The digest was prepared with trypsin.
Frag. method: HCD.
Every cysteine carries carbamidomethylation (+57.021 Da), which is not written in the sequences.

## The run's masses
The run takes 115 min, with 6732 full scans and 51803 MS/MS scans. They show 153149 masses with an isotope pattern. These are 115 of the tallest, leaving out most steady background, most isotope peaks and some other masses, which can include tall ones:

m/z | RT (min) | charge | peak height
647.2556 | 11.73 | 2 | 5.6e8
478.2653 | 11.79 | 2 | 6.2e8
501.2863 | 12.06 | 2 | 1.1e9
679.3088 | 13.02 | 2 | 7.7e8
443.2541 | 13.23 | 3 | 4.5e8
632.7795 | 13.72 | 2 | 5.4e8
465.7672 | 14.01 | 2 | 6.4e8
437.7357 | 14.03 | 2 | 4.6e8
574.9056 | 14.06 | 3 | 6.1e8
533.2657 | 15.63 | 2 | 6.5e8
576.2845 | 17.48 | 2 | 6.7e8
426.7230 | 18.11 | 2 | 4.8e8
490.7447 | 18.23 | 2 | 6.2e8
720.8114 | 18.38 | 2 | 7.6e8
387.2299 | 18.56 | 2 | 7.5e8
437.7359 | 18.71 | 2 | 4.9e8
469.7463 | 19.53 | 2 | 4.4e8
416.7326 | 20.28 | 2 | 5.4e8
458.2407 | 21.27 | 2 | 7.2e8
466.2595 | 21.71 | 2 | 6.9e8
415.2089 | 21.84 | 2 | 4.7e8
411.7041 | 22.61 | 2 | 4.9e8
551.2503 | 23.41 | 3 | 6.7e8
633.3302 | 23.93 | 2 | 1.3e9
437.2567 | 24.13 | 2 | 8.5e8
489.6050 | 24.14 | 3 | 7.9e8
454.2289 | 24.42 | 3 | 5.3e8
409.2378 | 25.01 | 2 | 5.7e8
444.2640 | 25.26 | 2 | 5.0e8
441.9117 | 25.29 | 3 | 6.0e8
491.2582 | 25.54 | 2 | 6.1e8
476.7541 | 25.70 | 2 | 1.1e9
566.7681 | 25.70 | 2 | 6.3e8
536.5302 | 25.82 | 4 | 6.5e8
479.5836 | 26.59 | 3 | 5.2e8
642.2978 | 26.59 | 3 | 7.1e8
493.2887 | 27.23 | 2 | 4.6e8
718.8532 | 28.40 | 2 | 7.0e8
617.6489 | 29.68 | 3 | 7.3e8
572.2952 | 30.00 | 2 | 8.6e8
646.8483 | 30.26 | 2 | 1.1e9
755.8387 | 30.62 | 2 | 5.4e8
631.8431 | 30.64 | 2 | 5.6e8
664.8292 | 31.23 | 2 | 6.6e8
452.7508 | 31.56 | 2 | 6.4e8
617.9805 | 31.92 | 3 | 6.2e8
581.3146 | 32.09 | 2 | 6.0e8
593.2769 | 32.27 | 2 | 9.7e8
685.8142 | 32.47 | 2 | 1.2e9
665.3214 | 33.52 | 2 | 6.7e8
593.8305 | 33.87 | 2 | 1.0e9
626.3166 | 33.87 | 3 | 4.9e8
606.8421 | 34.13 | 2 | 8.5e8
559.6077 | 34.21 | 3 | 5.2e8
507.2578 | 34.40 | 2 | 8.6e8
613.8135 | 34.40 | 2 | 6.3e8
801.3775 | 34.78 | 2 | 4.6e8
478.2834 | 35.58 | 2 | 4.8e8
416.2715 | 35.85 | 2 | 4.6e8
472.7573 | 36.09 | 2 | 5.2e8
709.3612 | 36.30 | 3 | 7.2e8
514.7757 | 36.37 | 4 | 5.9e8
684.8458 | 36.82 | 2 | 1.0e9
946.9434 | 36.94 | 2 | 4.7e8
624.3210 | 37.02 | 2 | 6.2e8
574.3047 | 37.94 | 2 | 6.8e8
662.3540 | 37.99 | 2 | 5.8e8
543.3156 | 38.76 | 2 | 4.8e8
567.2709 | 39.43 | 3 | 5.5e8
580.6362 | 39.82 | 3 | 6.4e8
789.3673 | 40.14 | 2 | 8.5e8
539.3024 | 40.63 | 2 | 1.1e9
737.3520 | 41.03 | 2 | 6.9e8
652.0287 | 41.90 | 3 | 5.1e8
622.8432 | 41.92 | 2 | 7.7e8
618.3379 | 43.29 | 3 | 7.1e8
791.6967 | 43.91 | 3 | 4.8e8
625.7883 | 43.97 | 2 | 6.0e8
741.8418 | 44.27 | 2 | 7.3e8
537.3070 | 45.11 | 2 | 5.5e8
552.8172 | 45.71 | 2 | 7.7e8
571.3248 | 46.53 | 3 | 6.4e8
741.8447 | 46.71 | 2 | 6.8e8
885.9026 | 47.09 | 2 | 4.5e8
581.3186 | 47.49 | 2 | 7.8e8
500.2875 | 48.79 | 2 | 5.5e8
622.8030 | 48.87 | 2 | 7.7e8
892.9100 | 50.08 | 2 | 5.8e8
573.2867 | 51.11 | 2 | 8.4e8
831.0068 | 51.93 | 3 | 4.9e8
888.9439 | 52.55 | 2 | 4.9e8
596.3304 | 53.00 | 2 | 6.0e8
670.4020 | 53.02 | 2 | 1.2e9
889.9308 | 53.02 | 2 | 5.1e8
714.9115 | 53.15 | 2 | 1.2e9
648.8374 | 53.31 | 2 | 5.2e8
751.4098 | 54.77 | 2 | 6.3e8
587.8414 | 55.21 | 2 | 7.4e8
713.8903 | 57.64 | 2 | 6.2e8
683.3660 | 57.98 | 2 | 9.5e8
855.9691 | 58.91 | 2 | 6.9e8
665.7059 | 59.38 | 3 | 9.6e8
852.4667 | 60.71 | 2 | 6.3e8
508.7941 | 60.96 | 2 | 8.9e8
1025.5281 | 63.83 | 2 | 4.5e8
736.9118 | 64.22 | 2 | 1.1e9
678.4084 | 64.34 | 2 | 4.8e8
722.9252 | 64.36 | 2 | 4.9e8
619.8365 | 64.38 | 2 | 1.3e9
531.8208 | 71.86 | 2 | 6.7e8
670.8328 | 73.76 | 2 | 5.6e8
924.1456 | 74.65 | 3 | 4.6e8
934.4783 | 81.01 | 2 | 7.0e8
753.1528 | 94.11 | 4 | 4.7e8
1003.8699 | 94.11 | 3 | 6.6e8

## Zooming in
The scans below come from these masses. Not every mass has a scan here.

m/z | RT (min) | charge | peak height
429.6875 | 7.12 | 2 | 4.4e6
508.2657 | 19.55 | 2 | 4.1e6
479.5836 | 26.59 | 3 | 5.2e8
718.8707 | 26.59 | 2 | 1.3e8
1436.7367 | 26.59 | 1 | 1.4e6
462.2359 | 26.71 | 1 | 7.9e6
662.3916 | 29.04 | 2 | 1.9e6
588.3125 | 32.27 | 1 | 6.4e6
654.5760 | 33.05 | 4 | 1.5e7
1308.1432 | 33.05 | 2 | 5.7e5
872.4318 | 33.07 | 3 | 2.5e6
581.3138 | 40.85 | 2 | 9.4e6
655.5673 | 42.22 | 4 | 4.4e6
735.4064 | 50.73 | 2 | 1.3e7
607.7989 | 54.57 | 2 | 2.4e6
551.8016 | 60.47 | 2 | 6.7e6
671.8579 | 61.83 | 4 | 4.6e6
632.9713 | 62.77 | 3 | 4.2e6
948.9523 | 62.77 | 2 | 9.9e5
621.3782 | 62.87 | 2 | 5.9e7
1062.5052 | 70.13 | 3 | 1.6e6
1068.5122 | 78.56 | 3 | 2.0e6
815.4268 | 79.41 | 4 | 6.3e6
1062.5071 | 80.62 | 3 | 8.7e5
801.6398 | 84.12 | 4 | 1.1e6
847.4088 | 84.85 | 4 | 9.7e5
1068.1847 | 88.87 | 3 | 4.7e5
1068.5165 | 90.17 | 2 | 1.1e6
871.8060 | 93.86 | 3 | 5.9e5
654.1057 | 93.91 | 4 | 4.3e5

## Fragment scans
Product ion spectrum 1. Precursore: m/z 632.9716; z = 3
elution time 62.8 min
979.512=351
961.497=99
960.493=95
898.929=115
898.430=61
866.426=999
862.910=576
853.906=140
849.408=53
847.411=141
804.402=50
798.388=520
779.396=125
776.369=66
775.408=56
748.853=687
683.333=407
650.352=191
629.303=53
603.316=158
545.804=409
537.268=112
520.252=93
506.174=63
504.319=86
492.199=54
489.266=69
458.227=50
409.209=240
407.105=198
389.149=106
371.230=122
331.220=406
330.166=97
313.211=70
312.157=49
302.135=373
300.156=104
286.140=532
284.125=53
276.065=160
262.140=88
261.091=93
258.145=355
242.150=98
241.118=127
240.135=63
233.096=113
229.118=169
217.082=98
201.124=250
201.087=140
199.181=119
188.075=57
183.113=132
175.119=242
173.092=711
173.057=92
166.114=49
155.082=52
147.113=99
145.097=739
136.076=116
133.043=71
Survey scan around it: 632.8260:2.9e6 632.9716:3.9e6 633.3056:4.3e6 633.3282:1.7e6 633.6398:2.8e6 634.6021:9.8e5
What each peak is: y1 = 175.119; y2 = 331.220; y2 2+ = 166.114; y8 2+ = 489.266; y9 2+ = 545.804; y10 2+ = 603.316; y11 2+ = 683.333; y12 2+ = 748.853; y13 2+ = 798.388; y14 2+ = 862.910; y15 2+ = 898.430; b2 = 173.092; b3 = 302.135; y2-H2O = 313.211; y5-NH3 = 629.303; y6-NH3 = 776.369; y7-NH3 = 847.411; y8-NH3 = 960.493; y14-H2O 2+ = 853.906; b2-H2O = 155.082; b3-H2O = 284.125; a2 = 145.097; int(AE) = 201.087; int(EV-CO) = 201.124; int(EV) = 229.118; int(CD) = 276.065; int(AEV) = 300.156; int(CDI) = 389.149; int(MCD) = 407.105; int(VMCD) = 506.174; imm(C(cam)) = 133.043; y15 2+ 13C = 898.929; y8-NH3 13C = 961.497
Candidate sequences:
1) TAEVMCDILAFEADRR 99%

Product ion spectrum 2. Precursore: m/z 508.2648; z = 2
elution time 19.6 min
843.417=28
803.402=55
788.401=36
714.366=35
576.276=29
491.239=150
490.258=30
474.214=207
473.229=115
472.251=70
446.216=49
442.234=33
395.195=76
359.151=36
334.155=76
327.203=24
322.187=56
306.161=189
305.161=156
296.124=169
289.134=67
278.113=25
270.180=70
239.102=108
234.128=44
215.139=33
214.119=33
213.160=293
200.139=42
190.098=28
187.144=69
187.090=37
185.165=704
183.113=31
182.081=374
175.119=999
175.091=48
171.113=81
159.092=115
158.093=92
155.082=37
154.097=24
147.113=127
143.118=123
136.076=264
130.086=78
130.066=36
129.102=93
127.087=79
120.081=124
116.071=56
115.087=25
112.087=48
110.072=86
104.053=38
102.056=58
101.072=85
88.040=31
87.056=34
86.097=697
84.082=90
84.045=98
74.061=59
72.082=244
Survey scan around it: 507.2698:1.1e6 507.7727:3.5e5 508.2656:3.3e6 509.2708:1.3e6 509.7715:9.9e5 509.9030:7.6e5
What each peak is: -
Candidate sequences: unknown

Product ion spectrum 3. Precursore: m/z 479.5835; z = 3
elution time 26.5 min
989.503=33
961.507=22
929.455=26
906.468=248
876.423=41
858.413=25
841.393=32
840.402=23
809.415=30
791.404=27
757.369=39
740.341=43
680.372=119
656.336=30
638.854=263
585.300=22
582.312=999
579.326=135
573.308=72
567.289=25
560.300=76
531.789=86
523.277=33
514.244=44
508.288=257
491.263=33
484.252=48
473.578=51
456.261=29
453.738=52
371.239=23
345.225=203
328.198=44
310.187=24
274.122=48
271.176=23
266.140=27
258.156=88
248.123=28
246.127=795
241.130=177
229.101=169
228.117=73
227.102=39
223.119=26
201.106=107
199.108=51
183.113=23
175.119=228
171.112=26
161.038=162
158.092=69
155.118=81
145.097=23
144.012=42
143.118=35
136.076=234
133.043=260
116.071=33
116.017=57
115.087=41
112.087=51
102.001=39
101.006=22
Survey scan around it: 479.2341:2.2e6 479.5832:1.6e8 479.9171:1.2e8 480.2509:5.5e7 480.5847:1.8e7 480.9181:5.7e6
What each peak is: y1 = 175.119; y3 = 345.225; y4 = 508.288; y5 = 579.326; y6 = 680.372; y7 = 809.415; y8 = 906.468; y8 2+ = 453.738; y9 2+ = 531.789; y10 2+ = 582.312; y11 2+ = 638.854; b2 = 274.122; b4 2+ = 266.140; b6 = 757.369; b7 = 858.413; b8 = 929.455; y1-NH3 = 158.092; y2-NH3 = 271.176; y3-NH3 = 328.198; y4-NH3 = 491.263; y7-H2O = 791.404; y9-NH3 2+ = 523.277; y10-H2O 2+ = 573.308; b4-NH3 = 514.244; b6-NH3 = 740.341; b7-H2O = 840.402; b7-NH3 = 841.393; a1 = 133.043; a2 = 246.127; p-H2O 3+ = 473.578; int(GL-CO) = 143.118; int(GL) = 171.112; int(PE-CO) = 199.108; int(PE) = 227.102; int(TR) = 258.156; int(ITR) = 371.239; int(TRPE) = 484.252; imm(R-NH3) = 112.087; imm(Y) = 136.076
Candidate sequences:
1) CITRPETAYGLR 99%

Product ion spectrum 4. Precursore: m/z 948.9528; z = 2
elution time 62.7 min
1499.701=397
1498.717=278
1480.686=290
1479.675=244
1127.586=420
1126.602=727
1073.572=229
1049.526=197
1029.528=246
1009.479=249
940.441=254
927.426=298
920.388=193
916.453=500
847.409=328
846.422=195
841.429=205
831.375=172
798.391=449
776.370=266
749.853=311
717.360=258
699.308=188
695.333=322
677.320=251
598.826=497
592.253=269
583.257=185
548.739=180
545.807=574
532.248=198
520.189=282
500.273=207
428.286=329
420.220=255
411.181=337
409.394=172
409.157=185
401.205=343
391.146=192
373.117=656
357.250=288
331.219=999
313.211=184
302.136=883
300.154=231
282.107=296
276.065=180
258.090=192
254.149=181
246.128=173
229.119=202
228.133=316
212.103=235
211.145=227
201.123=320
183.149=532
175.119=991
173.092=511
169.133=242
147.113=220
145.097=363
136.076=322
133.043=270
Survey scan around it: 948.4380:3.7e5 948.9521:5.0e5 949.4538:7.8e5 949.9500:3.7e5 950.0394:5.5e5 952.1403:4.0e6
The same neutral mass as scan 1, in a different charge state and at about the same time. The peaks in common include that scan's b2, b3, y1, y2, y9 2+ and y13 2+.
What each peak is: y1 = 175.119; y2 = 331.219; y9 2+ = 545.807; y13 2+ = 798.391; b2 = 173.092; b3 = 302.136; b4 = 401.205; b5 = 532.248; b8 = 920.388; y2-H2O = 313.211; y6-NH3 = 776.370; y7-H2O = 846.422; y7-NH3 = 847.409; y9-NH3 = 1073.572; y12-NH3 = 1479.675; a2 = 145.097; p-NH3 2+ = 940.441; int(AEV) = 300.154; int(VMC) = 391.146; int(EVMC) = 520.189; imm(C(cam)) = 133.043; y12-NH3 13C = 1480.686
Candidate sequences:
1) TAEVMCDILAFEADRR 99%

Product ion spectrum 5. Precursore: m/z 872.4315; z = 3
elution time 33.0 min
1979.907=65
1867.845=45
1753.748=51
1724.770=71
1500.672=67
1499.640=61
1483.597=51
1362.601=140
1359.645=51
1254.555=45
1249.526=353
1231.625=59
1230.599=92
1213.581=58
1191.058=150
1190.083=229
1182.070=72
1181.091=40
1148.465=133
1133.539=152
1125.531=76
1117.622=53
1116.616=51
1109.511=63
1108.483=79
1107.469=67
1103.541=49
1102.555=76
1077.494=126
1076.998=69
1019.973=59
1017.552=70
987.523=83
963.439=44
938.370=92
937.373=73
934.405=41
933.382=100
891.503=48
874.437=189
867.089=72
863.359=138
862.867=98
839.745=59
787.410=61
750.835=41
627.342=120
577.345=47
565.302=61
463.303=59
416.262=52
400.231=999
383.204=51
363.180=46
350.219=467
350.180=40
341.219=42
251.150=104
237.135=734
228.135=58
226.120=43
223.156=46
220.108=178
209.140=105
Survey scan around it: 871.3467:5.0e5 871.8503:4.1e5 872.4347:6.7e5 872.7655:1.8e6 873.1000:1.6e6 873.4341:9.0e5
What each peak is: y3 = 400.231; y8 = 933.382; y10 = 1148.465; y11 = 1249.526; y12 = 1362.601; y15 = 1724.770; y17 2+ = 963.439; y18 2+ = 1019.973; y19 2+ = 1076.998; y20 2+ = 1133.539; y21 2+ = 1190.083; b2 = 237.135; b3 = 350.219; b4 = 463.303; b5 = 577.345; b8 = 891.503; b10 = 1116.616; b11 2+ = 627.342; y3-NH3 = 383.204; y21-H2O 2+ = 1181.091; a2 = 209.140; int(HL-CO) = 223.156; int(PQ) = 226.120; int(LN) = 228.135; int(HL) = 251.150; int(LLN) = 341.219; int(PQH) = 363.180; y19 2+ 13C = 1077.494; b10 13C = 1117.622
Candidate sequences:
1) VHLLNLNSPQHITSQNCSGDPQR 99%

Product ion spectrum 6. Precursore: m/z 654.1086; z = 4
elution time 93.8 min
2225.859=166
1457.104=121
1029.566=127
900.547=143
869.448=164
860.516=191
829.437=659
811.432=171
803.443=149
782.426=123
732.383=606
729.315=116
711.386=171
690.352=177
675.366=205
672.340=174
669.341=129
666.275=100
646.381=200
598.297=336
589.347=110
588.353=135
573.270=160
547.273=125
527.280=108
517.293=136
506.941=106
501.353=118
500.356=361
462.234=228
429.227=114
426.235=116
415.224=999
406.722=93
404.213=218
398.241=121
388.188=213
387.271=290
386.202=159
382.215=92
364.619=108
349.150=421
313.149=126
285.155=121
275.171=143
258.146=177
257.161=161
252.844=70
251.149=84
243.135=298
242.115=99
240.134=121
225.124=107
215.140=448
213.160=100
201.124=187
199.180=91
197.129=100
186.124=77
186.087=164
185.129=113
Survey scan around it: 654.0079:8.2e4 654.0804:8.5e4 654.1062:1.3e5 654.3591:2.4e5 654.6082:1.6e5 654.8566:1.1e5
What each peak is: y2 = 275.171; y3 = 404.213; y4 = 517.293; y6 = 675.366; y7 = 732.383; y8 = 829.437; y8 2+ = 415.224; y10 = 1029.566; b2 = 243.135; b6 = 690.352; b7 = 803.443; y2-H2O = 257.161; y2-NH3 = 258.146; y3-H2O = 386.202; y8-H2O = 811.432; b2-H2O = 225.124; b3-H2O = 388.188; b5-H2O = 573.270; b6-H2O = 672.340; a2 = 215.140; int(IA) = 185.129; int(GQ) = 186.087; int(SL) = 201.124; int(VI) = 213.160; int(PGS) = 242.115; int(HL) = 251.149; int(GQV) = 285.155; int(PGSA) = 313.149; int(YGQ) = 349.150; int(GQVI) = 398.241; int(PGSAI) = 426.235; int(LYGQ) = 462.234
Candidate sequences:
1) ELYGQVIIAFEHLASLPGSAIEQK 90%

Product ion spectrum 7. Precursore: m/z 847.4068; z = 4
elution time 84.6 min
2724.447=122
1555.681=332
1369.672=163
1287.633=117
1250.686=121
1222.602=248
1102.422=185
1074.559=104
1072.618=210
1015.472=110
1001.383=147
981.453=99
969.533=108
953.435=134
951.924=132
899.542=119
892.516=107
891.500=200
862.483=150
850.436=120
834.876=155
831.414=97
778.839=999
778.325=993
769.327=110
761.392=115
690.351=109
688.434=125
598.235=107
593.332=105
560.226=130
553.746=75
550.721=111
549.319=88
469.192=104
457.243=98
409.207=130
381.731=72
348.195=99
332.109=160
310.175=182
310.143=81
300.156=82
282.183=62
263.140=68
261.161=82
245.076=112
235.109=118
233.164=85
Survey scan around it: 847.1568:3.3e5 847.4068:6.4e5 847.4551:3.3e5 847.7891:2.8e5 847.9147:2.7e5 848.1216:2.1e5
What each peak is: y2 = 310.175; y3 = 457.243; y12 = 1555.681; y12 2+ = 778.325; y13 2+ = 834.876; y15 2+ = 951.924; b6 = 593.332; b9 = 891.500; b12 = 1222.602; b13 = 1369.672; y12-H2O 2+ = 769.327; b8-NH3 = 761.392; int(SDE) = 332.109; int(FIS) = 348.195; int(PPDV) = 409.207
Candidate sequences:
1) LPPDVAANISDEFISFLPPCHNSENYFYK at M+2 90%

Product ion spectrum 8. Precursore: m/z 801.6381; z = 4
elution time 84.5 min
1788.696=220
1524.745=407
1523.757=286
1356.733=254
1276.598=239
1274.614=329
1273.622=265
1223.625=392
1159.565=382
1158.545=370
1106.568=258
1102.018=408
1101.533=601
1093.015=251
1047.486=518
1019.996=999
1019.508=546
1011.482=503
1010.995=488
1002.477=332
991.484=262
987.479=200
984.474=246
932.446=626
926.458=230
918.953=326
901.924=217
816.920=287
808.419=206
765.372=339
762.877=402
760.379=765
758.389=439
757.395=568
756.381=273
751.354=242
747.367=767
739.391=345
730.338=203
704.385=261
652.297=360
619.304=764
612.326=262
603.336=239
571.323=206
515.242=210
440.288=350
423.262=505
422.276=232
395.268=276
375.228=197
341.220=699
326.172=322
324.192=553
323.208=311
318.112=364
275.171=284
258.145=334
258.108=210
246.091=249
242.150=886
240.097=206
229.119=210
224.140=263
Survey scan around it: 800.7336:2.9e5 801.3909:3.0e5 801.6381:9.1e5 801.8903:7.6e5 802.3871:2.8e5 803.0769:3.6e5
What each peak is: y2 = 275.171; y5 = 619.304; y6 = 747.367; y8 = 932.446; y9 = 1047.486; y11 = 1274.614; y13 = 1524.745; y13 2+ = 762.877; y17 2+ = 991.484; y18 2+ = 1019.996; y19 2+ = 1101.533; y20 2+ = 1158.545; b2 = 242.150; b3 = 341.220; b4 = 440.288; b5 = 571.323; b7 = 757.395; b9 = 1002.477; y2-NH3 = 258.145; y4-NH3 = 515.242; y6-NH3 = 730.338; y18-H2O 2+ = 1010.995; y18-NH3 2+ = 1011.482; y19-NH3 2+ = 1093.015; b2-H2O = 224.140; b3-H2O = 323.208; b3-NH3 = 324.192; b4-H2O = 422.276; b4-NH3 = 423.262; b7-H2O = 739.391; b9-H2O = 984.474; int(IN(+0.98)) = 229.119; int(QE-H2O) = 240.097; int(MN) = 246.091; int(QE) = 258.108; int(MGE) = 318.112
Candidate sequences:
1) QLVVMGEMNYGENTIHININ(+0.98)GQQSQEQK 90%
2) QLVVMGEMNYGENTIHIN(+0.98)INGQQSQEQK 5%
The doubt is over which residue is modified.

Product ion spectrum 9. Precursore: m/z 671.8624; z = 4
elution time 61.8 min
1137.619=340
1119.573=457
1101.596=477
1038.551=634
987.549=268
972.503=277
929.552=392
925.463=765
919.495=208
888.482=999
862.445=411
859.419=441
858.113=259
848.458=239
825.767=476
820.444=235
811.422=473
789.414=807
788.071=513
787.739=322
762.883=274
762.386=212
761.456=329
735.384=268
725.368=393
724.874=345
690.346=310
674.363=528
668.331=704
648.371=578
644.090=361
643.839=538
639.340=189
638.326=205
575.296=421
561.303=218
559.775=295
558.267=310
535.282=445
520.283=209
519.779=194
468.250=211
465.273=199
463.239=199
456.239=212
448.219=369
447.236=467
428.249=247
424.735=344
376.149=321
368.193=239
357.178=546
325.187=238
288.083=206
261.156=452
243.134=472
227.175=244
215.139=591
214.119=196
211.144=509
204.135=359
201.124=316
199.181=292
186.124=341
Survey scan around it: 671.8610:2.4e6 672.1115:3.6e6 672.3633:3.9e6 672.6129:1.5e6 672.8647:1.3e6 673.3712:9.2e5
What each peak is: y2 = 204.135; y3 = 261.156; y4 = 447.236; y5 = 575.296; y6 = 674.363; y7 = 811.422; y8 = 925.463; y8 2+ = 463.239; y9 = 1038.551; y9 2+ = 519.779; y10 = 1137.619; y14 2+ = 762.386; y16 2+ = 862.445; y22 3+ = 787.739; b2 = 211.144; b8 = 848.458; b8 2+ = 424.735; b14 2+ = 724.874; y2-H2O = 186.124; y5-NH3 = 558.267; int(DGD) = 288.083; int(PLN) = 325.187; y9 2+ 13C = 520.283; y14 2+ 13C = 762.883; y22 3+ 13C = 788.071
Candidate sequences:
1) IPLNSVSHLSIDGDVVLNHVQWGGK 99%

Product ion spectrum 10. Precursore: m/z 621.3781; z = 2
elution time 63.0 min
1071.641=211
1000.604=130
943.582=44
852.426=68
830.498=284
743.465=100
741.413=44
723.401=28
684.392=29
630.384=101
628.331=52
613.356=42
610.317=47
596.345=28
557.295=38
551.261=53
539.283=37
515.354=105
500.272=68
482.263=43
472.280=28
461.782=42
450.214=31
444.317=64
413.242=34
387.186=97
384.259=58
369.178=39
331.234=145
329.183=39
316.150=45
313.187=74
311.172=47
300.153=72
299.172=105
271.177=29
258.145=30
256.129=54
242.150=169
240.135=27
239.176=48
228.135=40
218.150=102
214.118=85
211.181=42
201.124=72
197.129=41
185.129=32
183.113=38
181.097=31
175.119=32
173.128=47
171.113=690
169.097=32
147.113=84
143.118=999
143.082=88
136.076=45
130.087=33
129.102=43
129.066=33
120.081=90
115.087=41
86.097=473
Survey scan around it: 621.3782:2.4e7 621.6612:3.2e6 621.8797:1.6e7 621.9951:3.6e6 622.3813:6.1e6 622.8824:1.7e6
What each peak is: y1 = 147.113; y2 = 218.150; y3 = 331.234; y4 = 444.317; y5 = 515.354; y6 = 630.384; y7 = 743.465; y8 = 830.498; y9 = 943.582; y10 = 1000.604; y11 = 1071.641; b2 = 171.113; b3 = 242.150; b4 = 299.172; y1-H2O = 129.102; y1-NH3 = 130.087; y2-NH3 = 201.124; y6-NH3 = 613.356; a2 = 143.118; a4 = 271.177; int(AG) = 129.066; int(AI) = 185.129; int(VAG) = 228.135; int(GLS-H2O) = 240.135; int(GLS) = 258.145; int(LDA) = 300.153; int(SLD) = 316.150; int(AGLS) = 329.183; int(SLDA) = 387.186; int(LDAI) = 413.242; imm(L/I) = 86.097
Candidate sequences:
1) AVAGLSLDAILAK 99%

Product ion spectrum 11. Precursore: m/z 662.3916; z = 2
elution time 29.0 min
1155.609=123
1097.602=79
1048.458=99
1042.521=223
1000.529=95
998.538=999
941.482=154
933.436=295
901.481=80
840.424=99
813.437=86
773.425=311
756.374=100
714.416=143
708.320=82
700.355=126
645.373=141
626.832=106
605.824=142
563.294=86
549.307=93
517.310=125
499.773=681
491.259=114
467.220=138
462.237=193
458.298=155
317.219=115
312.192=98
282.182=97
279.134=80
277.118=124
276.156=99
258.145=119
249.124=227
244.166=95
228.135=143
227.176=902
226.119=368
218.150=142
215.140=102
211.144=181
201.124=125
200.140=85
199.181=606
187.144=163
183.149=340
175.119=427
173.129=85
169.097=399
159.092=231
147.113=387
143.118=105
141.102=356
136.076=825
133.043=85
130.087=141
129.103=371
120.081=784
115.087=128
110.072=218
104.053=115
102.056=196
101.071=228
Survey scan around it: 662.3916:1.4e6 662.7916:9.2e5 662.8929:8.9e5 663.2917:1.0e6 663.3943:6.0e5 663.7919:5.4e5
What each peak is: y1 = 175.119; y5 = 517.310; y6 = 645.373; y7 = 773.425; y8 = 901.481; y9 = 998.538; y9 2+ = 499.773; y10 = 1097.602; y10 2+ = 549.307; b2 = 227.176; y9-NH3 2+ = 491.259; a2 = 199.181; imm(Q) = 101.071
Candidate sequences:
1) ILVPQQQGSVVR 99%

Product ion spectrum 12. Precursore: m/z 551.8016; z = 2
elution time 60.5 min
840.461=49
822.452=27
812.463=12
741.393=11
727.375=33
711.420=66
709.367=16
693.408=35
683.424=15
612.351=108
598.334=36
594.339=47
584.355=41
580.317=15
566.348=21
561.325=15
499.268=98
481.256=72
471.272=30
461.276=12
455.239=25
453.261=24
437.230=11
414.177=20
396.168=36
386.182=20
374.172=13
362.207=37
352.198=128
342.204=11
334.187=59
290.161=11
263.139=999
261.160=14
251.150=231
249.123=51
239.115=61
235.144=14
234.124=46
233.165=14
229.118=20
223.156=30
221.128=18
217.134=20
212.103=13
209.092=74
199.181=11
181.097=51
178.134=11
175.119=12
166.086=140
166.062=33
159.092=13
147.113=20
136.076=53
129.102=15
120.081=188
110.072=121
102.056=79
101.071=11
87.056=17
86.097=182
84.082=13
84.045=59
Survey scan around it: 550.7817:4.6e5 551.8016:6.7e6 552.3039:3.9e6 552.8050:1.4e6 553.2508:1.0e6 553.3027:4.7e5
What each peak is: -
Candidate sequences: unknown

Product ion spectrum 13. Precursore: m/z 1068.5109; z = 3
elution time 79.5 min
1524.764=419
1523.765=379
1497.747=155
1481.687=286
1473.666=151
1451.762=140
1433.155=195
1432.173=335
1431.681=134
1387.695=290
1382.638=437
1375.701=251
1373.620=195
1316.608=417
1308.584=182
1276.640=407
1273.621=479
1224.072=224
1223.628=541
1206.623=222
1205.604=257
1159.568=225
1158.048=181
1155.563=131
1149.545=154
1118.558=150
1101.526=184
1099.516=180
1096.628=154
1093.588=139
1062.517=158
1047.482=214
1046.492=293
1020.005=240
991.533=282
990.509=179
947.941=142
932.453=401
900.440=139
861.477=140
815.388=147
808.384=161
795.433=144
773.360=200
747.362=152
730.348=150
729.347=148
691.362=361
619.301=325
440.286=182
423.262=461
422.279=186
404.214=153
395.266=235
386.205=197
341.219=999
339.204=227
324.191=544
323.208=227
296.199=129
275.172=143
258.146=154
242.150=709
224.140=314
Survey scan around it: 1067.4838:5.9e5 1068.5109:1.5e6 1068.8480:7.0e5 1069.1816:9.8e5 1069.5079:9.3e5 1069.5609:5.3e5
The same neutral mass as scan 8, in a different charge state, but 5 min earlier. A modification may sit on another residue here, which would move the fragments between the two sites. Recurring here: that scan's b3, b4, y2, y5, y6, y8, y18 2+ and y19 2+.
What each peak is: y2 = 275.172; y3 = 404.214; y5 = 619.301; y6 = 747.362; y8 = 932.453; y9 = 1046.492; y10 = 1159.568; y11 = 1273.621; y13 = 1523.765; y18 2+ = 1020.005; y19 2+ = 1101.526; y21 2+ = 1224.072; y24 2+ = 1382.638; y25 2+ = 1432.173; y26 2+ = 1481.687; b2 = 242.150; b3 = 341.219; b4 = 440.286; y2-NH3 = 258.146; y3-H2O = 386.205; y6-H2O = 729.347; y6-NH3 = 730.348; y20-H2O 2+ = 1149.545; y23-NH3 2+ = 1308.584; y24-H2O 2+ = 1373.620; b2-H2O = 224.140; b3-H2O = 323.208; b3-NH3 = 324.191; b4-H2O = 422.279; b4-NH3 = 423.262; p-H2O 3+ = 1062.517; y13 13C = 1524.764
Candidate sequences:
1) QLVVMGEMNYGEN(+0.98)TIHININGQQSQEQK 75%
2) QLVVMGEMNYGENTIHIN(+0.98)INGQQSQEQK 5%
The doubt is over which residue is modified.

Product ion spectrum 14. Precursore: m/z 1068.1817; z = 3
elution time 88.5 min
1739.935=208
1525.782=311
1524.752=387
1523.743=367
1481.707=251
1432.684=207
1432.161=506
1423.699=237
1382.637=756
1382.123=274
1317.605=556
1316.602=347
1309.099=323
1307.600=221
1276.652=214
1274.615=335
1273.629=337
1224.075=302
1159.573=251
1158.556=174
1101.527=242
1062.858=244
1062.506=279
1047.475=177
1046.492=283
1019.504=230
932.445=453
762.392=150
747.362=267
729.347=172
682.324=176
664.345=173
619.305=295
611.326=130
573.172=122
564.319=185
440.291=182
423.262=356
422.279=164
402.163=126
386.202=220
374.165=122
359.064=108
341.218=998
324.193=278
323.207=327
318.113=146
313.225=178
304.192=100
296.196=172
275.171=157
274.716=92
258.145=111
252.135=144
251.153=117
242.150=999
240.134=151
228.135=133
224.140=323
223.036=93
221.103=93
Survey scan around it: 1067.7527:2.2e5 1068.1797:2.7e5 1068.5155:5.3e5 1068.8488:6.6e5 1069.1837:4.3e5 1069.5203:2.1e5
Compared with scan 8, this peptide measures about 1.00 Da lighter. The peaks in common include that scan's b2, b3, b4, y2, y5, y6 and y8. Shifted by that mass, divided by the ion's charge: that scan's y9 to 1046.492, y11 to 1273.629, y13 to 1523.743, y13 2+ to 762.392, y18 2+ to 1019.504.
What each peak is: y2 = 275.171; y5 = 619.305; y6 = 747.362; y8 = 932.445; y9 = 1046.492; y10 = 1159.573; y11 = 1273.629; y13 = 1523.743; y13 2+ = 762.392; y18 2+ = 1019.504; y23 2+ = 1316.602; y24 2+ = 1382.123; b2 = 242.150; b3 = 341.218; b4 = 440.291; y2-NH3 = 258.145; y3-H2O = 386.202; y6-H2O = 729.347; y23-H2O 2+ = 1307.600; b2-H2O = 224.140; b3-H2O = 323.207; b3-NH3 = 324.193; b4-H2O = 422.279; b4-NH3 = 423.262; b6-NH3 = 611.326; a3 = 313.225; p-NH3 3+ = 1062.506; int(IN) = 228.135; int(IH) = 251.153; int(MGE) = 318.113; int(GENT) = 402.163; y13 13C = 1524.752
Candidate sequences:
1) QLVVMGEMNYGENTIHININGQQSQEQK 90%

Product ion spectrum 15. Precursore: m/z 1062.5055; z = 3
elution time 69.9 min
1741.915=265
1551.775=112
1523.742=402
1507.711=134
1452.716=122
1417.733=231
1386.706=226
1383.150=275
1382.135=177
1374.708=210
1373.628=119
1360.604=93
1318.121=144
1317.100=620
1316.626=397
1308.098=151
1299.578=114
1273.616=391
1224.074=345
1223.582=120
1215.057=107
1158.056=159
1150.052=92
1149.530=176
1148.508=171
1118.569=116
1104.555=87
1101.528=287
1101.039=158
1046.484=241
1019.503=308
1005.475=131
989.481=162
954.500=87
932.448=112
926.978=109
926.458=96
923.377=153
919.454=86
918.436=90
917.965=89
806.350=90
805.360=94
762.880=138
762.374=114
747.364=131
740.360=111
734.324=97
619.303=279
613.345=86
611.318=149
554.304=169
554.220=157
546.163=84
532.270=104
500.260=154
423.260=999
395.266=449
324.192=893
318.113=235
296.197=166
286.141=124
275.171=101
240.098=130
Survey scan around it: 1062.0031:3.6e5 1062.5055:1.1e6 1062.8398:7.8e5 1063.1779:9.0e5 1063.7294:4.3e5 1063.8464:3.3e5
Compared with scan 14, this peptide measures about 17.03 Da lighter. Shared peaks include scan 14's y8, y9, y11, y13, y13 2+, y18 2+, y23 2+ and y24 2+. Shifted by that mass: that scan's b3 to 324.192, b4 to 423.260.
What each peak is: y2 = 275.171; y4 = 532.270; y5 = 619.303; y6 = 747.364; y8 = 932.448; y9 = 1046.484; y11 = 1273.616; y12 = 1386.706; y13 = 1523.742; y13 2+ = 762.374; y16 2+ = 926.458; y18 2+ = 1019.503; y19 2+ = 1101.039; y20 2+ = 1158.056; y21 2+ = 1223.582; y23 2+ = 1316.626; y24 2+ = 1382.135; b3 = 324.192; b4 = 423.260; b5 = 554.304; b6 = 611.318; b7 = 740.360; b10 = 1148.508; y16-NH3 2+ = 917.965; y20-NH3 2+ = 1149.530; y21-NH3 2+ = 1215.057; y23-NH3 2+ = 1308.098; y24-NH3 2+ = 1373.628; b18-NH3 2+ = 1005.475; b25-NH3 2+ = 1383.150; a3 = 296.197; a4 = 395.266; int(MGE) = 318.113; y13 2+ 13C = 762.880; y21 2+ 13C = 1224.074
Candidate sequences:
1) (-17.03)-QLVVMGEMNYGENTIHININGQQSQEQK 99%

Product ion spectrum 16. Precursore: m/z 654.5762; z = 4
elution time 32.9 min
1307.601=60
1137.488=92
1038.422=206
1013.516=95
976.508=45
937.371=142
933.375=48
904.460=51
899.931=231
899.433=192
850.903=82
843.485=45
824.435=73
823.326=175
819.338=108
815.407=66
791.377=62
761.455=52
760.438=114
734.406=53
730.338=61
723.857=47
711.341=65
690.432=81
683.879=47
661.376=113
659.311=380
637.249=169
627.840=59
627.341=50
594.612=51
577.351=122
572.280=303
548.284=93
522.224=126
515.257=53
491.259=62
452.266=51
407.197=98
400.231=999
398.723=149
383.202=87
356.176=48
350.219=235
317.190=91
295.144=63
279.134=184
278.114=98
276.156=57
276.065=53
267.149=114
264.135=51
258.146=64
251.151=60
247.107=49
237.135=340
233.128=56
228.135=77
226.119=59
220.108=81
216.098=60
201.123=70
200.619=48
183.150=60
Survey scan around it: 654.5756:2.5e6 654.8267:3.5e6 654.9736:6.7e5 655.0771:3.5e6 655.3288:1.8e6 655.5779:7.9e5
The same neutral mass as scan 5, in a different charge state and at about the same time. Shared peaks include scan 5's b2, b3, b5, b11 2+, y3 and y8.
What each peak is: y3 = 400.231; y3 2+ = 200.619; y4 = 515.257; y5 = 572.280; y6 = 659.311; y7 = 819.338; y8 = 933.375; b2 = 237.135; b3 = 350.219; b5 = 577.351; b6 = 690.432; b11 2+ = 627.341; b12 2+ = 683.879; b13 2+ = 734.406; y3-NH3 = 383.202; y9-H2O 2+ = 522.224; int(SQ) = 216.098; int(PQ) = 226.119; int(LN) = 228.135; int(HL) = 251.151; b11 2+ 13C = 627.840
Candidate sequences:
1) VHLLNLNSPQHITSQNCSGDPQR 99%

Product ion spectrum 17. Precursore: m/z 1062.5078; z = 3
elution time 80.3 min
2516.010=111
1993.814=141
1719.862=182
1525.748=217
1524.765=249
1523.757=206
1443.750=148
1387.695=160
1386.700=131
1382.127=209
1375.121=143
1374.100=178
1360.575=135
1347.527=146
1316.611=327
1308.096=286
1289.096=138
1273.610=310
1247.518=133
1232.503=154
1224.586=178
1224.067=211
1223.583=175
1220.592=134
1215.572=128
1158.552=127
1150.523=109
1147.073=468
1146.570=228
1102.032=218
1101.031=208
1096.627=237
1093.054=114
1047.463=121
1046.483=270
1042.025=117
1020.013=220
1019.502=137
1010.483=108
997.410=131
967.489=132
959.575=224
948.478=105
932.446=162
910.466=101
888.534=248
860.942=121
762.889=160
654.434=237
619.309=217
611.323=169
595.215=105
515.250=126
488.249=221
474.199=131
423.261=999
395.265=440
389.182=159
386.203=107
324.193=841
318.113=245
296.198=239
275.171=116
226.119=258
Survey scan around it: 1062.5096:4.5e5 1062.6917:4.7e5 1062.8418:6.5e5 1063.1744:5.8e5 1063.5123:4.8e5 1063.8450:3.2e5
The same precursor as scan 15, but 10 min later. Shared peaks include that scan's y11, y12, y13, y18 2+, y19 2+, y21 2+, y23 2+ and y24 2+.
What each peak is: y2 = 275.171; y5 = 619.309; y8 = 932.446; y9 = 1046.483; y11 = 1273.610; y12 = 1386.700; y13 = 1523.757; y18 2+ = 1019.502; y19 2+ = 1101.031; y21 2+ = 1223.583; y23 2+ = 1316.611; y24 2+ = 1382.127; b3 = 324.193; b4 = 423.261; b6 = 611.323; y3-H2O = 386.203; y4-NH3 = 515.250; y15-H2O = 1719.862; y15-NH3 2+ = 860.942; y18-H2O 2+ = 1010.483; y23-NH3 2+ = 1308.096; a3 = 296.198; a4 = 395.265; int(MGE) = 318.113; y12 13C = 1387.695; y13 13C = 1524.765
Candidate sequences:
1) (-17.03)-QLVVMGEMNYGENTIHININGQQSQEQK 99%

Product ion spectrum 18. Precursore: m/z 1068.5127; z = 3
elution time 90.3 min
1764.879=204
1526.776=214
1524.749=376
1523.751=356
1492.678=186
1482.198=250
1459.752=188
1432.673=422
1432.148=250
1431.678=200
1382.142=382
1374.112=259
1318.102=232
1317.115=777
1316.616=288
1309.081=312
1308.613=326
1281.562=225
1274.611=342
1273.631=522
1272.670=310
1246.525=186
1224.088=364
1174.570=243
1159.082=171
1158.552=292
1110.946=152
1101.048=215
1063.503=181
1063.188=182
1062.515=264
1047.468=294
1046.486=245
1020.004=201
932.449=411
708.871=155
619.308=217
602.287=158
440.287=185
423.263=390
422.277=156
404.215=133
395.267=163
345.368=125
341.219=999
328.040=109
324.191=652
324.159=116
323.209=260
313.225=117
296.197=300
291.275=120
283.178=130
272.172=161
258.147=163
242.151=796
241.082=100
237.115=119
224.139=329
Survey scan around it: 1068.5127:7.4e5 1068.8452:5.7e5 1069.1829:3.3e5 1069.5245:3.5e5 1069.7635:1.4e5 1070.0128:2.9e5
Same neutral mass as scan 8, in a different charge state, but 6 min later. The peaks in common include scan 8's b4, y5, y8, y9, y11, y13, y18 2+ and y20 2+.
What each peak is: y3 = 404.215; y5 = 619.308; y8 = 932.449; y9 = 1047.468; y11 = 1274.611; y13 = 1524.749; y18 2+ = 1020.004; y20 2+ = 1158.552; y21 2+ = 1224.088; y23 2+ = 1317.115; y25 2+ = 1432.148; b2 = 242.151; b3 = 341.219; b4 = 440.287; y2-NH3 = 258.147; y5-NH3 = 602.287; y23-NH3 2+ = 1308.613; y24-NH3 2+ = 1374.112; b2-H2O = 224.139; b3-H2O = 323.209; b3-NH3 = 324.191; b4-H2O = 422.277; b4-NH3 = 423.263; a3 = 313.225; p-H2O 3+ = 1062.515
Candidate sequences:
1) QLVVMGEMNYGENTIHININ(+0.98)GQQSQEQK 60%
2) QLVVMGEMNYGENTIHIN(+0.98)INGQQSQEQK 15%
3) QLVVMGEMNYGEN(+0.98)TIHININGQQSQEQK 5%
4) QLVVMGEMN(+0.98)YGENTIHININGQQSQEQK 5%
The doubt is over which residue is modified.

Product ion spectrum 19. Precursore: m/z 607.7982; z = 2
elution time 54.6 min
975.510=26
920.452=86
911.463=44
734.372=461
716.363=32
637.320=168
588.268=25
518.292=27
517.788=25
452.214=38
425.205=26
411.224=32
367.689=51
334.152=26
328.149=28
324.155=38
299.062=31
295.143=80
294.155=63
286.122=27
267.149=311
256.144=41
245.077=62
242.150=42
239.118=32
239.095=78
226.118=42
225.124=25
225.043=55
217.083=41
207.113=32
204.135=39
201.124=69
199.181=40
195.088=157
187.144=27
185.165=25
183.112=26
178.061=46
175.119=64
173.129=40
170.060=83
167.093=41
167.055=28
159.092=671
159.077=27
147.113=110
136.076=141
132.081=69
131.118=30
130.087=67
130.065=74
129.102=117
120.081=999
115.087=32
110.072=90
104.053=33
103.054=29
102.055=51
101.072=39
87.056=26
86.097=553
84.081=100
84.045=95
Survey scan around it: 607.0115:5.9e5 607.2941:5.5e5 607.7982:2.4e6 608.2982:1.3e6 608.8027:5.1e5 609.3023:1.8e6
What each peak is: y1 = 147.113; y3 = 411.224; y5 = 637.320; y6 = 734.372; y6 2+ = 367.689; y7 = 920.452; b2 = 295.143; y1-H2O = 129.102; y1-NH3 = 130.087; y6-H2O = 716.363; y7-NH3 2+ = 452.214; a2 = 267.149; int(PPE) = 324.155; int(PET) = 328.149; int(FW) = 334.152; int(PPET) = 425.205; int(PPETY) = 588.268; imm(E-H2O) = 84.045; imm(K-NH3) = 84.081; imm(E) = 102.055; imm(F) = 120.081; imm(Y) = 136.076; imm(W) = 159.092
Candidate sequences:
1) FFWPPETYK 99%

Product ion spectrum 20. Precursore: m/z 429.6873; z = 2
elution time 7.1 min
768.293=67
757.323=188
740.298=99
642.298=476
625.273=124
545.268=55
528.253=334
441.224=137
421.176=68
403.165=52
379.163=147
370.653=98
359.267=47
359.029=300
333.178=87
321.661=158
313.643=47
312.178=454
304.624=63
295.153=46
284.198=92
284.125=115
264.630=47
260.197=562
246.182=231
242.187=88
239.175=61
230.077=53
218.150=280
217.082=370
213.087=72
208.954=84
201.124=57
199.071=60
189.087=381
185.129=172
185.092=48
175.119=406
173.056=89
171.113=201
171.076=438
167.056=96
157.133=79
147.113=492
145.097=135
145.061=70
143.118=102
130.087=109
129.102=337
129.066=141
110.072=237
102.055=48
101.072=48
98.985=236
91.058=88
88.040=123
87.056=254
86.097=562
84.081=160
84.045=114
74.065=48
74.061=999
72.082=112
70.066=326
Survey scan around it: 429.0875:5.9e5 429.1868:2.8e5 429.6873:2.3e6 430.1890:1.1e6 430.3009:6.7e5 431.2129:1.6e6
What each peak is: y1 = 175.119; y2 = 312.178; y3 = 441.224; y4 = 528.253; y4 2+ = 264.630; y5 = 642.298; y6 = 757.323; y6 2+ = 379.163; b2 = 217.082; y2-NH3 = 295.153; y5-NH3 = 625.273; y6-NH3 = 740.298; y6-NH3 2+ = 370.653; b2-H2O = 199.071; a1 = 74.061; a2 = 189.087; p-NH3 2+ = 421.176; imm(E-H2O) = 84.045; imm(N) = 87.056; imm(D) = 88.040; imm(E) = 102.055; imm(H) = 110.072
Candidate sequences:
1) TDNSEHR 99%

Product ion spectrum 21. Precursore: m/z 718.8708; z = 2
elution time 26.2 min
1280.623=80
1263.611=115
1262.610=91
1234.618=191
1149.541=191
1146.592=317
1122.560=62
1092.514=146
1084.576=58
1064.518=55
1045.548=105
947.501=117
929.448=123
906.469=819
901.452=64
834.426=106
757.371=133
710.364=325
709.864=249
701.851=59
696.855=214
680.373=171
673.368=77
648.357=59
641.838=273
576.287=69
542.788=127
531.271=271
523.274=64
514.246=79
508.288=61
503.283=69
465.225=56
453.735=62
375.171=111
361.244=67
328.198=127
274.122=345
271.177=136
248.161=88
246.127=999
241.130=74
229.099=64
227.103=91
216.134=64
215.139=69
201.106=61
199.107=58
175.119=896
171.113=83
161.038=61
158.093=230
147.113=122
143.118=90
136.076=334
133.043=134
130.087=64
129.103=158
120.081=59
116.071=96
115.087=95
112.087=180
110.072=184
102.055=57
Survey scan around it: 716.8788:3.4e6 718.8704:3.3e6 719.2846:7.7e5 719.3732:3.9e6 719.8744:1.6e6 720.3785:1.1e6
The same neutral mass as scan 3, in a different charge state and at about the same time. The peaks in common include scan 3's b2, b6, b8, y1, y4, y6, y8 and y8 2+.
What each peak is: y1 = 175.119; y4 = 508.288; y6 = 680.373; y8 = 906.469; y8 2+ = 453.735; b2 = 274.122; b3 = 375.171; b4 = 531.271; b6 = 757.371; b8 = 929.448; b8 2+ = 465.225; b9 = 1092.514; b10 = 1149.541; b11 = 1262.610; y1-NH3 = 158.093; y2-NH3 = 271.177; y3-NH3 = 328.198; y9-NH3 = 1045.548; y9-NH3 2+ = 523.274; y10-NH3 = 1146.592; b4-NH3 = 514.246; a1 = 133.043; a2 = 246.127; a8 = 901.452; a9 = 1064.518; a11 = 1234.618; p-H2O 2+ = 709.864; p-NH3 2+ = 710.364; int(GL-CO) = 143.118; int(GL) = 171.113; int(PE-CO) = 199.107; int(IT) = 215.139; int(PE) = 227.103; imm(E) = 102.055; imm(R-NH3) = 112.087; imm(Y) = 136.076; b11 13C = 1263.611
Candidate sequences:
1) CITRPETAYGLR 99%

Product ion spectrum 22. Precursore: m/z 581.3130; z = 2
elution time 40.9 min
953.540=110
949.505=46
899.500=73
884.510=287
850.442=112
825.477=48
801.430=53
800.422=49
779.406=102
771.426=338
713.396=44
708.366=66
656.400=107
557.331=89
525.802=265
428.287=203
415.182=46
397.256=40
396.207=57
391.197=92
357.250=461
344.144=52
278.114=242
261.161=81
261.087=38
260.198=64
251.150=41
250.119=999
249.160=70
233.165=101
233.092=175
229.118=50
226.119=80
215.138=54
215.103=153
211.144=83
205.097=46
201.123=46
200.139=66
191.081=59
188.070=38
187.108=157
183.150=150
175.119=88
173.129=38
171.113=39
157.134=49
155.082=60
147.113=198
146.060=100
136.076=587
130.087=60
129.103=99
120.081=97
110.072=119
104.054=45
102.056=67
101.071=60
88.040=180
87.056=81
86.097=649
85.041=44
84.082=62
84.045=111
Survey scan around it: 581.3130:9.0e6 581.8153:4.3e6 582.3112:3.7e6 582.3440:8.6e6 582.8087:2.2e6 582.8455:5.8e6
What each peak is: y1 = 147.113; y2 = 260.198; y3 = 357.250; y4 = 428.287; y5 = 557.331; y6 = 656.400; y7 = 771.426; y8 = 884.510; b2 = 278.114; b3 = 391.197; y1-H2O = 129.103; y1-NH3 = 130.087; b2-NH3 = 261.087; a1 = 87.056; a2 = 250.119; int(PI-CO) = 183.150; int(ID-CO) = 201.123; int(PI) = 211.144; int(ID) = 229.118; int(DVE) = 344.144; int(DVEA) = 415.182; imm(E-H2O) = 84.045; imm(K-NH3) = 84.082; imm(L/I) = 86.097; imm(D) = 88.040; imm(E) = 102.056; imm(Y) = 136.076
Candidate sequences:
1) NYIDVEAPIK 99%
Probable co-eluting peptide: DVVAASAFVER, charge 2, m/z 582.31; its peaks: y1 = 175.119; b2 = 215.103; y6 = 708.366; y7 = 779.406; y8 = 850.442; y9 = 949.505

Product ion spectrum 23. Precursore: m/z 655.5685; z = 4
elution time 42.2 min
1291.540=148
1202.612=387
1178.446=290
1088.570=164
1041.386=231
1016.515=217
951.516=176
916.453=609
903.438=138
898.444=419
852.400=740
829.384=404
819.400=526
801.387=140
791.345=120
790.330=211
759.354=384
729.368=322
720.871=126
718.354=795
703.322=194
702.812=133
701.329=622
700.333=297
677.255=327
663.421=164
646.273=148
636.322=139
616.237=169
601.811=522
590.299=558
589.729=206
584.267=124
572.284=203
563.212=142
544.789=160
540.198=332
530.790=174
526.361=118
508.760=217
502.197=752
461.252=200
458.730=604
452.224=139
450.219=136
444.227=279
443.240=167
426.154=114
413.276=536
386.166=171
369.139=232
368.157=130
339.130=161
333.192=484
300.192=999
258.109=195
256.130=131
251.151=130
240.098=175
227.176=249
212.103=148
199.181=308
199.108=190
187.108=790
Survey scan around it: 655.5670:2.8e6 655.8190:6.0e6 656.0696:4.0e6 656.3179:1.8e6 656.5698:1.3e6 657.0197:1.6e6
What each peak is: y2 = 333.192; y3 = 461.252; y4 = 590.299; y5 = 718.354; y6 = 819.400; y7 = 916.453; y7 2+ = 458.730; b2 = 187.108; b3 = 300.192; b4 = 413.276; b5 = 526.361; b6 = 663.421; b9 = 951.516; b10 = 1088.570; b10 2+ = 544.789; b11 = 1202.612; b11 2+ = 601.811; b14 2+ = 729.368; b16 2+ = 852.400; y3-H2O = 443.240; y3-NH3 = 444.227; y4-H2O = 572.284; y5-NH3 = 701.329; y6-H2O = 801.387; y7-H2O = 898.444; y7-NH3 2+ = 450.219; int(PT) = 199.108; int(II-CO) = 199.181; int(NP) = 212.103; int(II) = 227.176; int(QE-H2O) = 240.098; int(LH) = 251.151; int(PTG) = 256.130; int(QE) = 258.109; int(QEQ-H2O) = 368.157; int(QEQ) = 386.166; int(HGCA) = 426.154; int(PTGMD) = 502.197; int(PTQEQ) = 584.267
Candidate sequences:
1) SVIILHGCAHNPTGMDPTQEQWK 99%

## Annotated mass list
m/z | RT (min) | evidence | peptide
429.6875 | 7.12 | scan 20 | TDNSEHR
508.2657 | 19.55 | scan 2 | unlabelled
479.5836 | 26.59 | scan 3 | CITRPETAYGLR
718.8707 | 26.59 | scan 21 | CITRPETAYGLR
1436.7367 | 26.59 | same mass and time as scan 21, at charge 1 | CITRPETAYGLR
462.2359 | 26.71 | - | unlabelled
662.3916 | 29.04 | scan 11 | ILVPQQQGSVVR
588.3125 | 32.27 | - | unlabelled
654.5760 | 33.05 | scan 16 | VHLLNLNSPQHITSQNCSGDPQR
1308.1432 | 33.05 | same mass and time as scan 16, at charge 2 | VHLLNLNSPQHITSQNCSGDPQR
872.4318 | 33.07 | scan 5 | VHLLNLNSPQHITSQNCSGDPQR
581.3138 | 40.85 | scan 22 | NYIDVEAPIK
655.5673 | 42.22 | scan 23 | SVIILHGCAHNPTGMDPTQEQWK
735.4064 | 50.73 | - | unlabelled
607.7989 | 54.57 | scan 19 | FFWPPETYK
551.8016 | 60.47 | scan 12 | unlabelled
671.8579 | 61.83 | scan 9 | IPLNSVSHLSIDGDVVLNHVQWGGK
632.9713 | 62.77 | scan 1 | TAEVMCDILAFEADRR
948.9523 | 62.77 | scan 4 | TAEVMCDILAFEADRR
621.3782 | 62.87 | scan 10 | AVAGLSLDAILAK
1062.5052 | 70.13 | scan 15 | (-17.03)-QLVVMGEMNYGENTIHININGQQSQEQK
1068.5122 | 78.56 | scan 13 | QLVVMGEMNYGEN(+0.98)TIHININGQQSQEQK (site uncertain)
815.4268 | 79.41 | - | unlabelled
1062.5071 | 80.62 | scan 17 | (-17.03)-QLVVMGEMNYGENTIHININGQQSQEQK
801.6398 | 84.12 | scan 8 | QLVVMGEMNYGENTIHININ(+0.98)GQQSQEQK (site uncertain)
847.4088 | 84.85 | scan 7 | LPPDVAANISDEFISFLPPCHNSENYFYK at M+2
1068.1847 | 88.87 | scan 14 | QLVVMGEMNYGENTIHININGQQSQEQK
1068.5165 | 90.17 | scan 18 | QLVVMGEMNYGENTIHININ(+0.98)GQQSQEQK (site uncertain)
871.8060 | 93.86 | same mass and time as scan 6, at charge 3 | ELYGQVIIAFEHLASLPGSAIEQK
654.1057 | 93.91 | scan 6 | ELYGQVIIAFEHLASLPGSAIEQK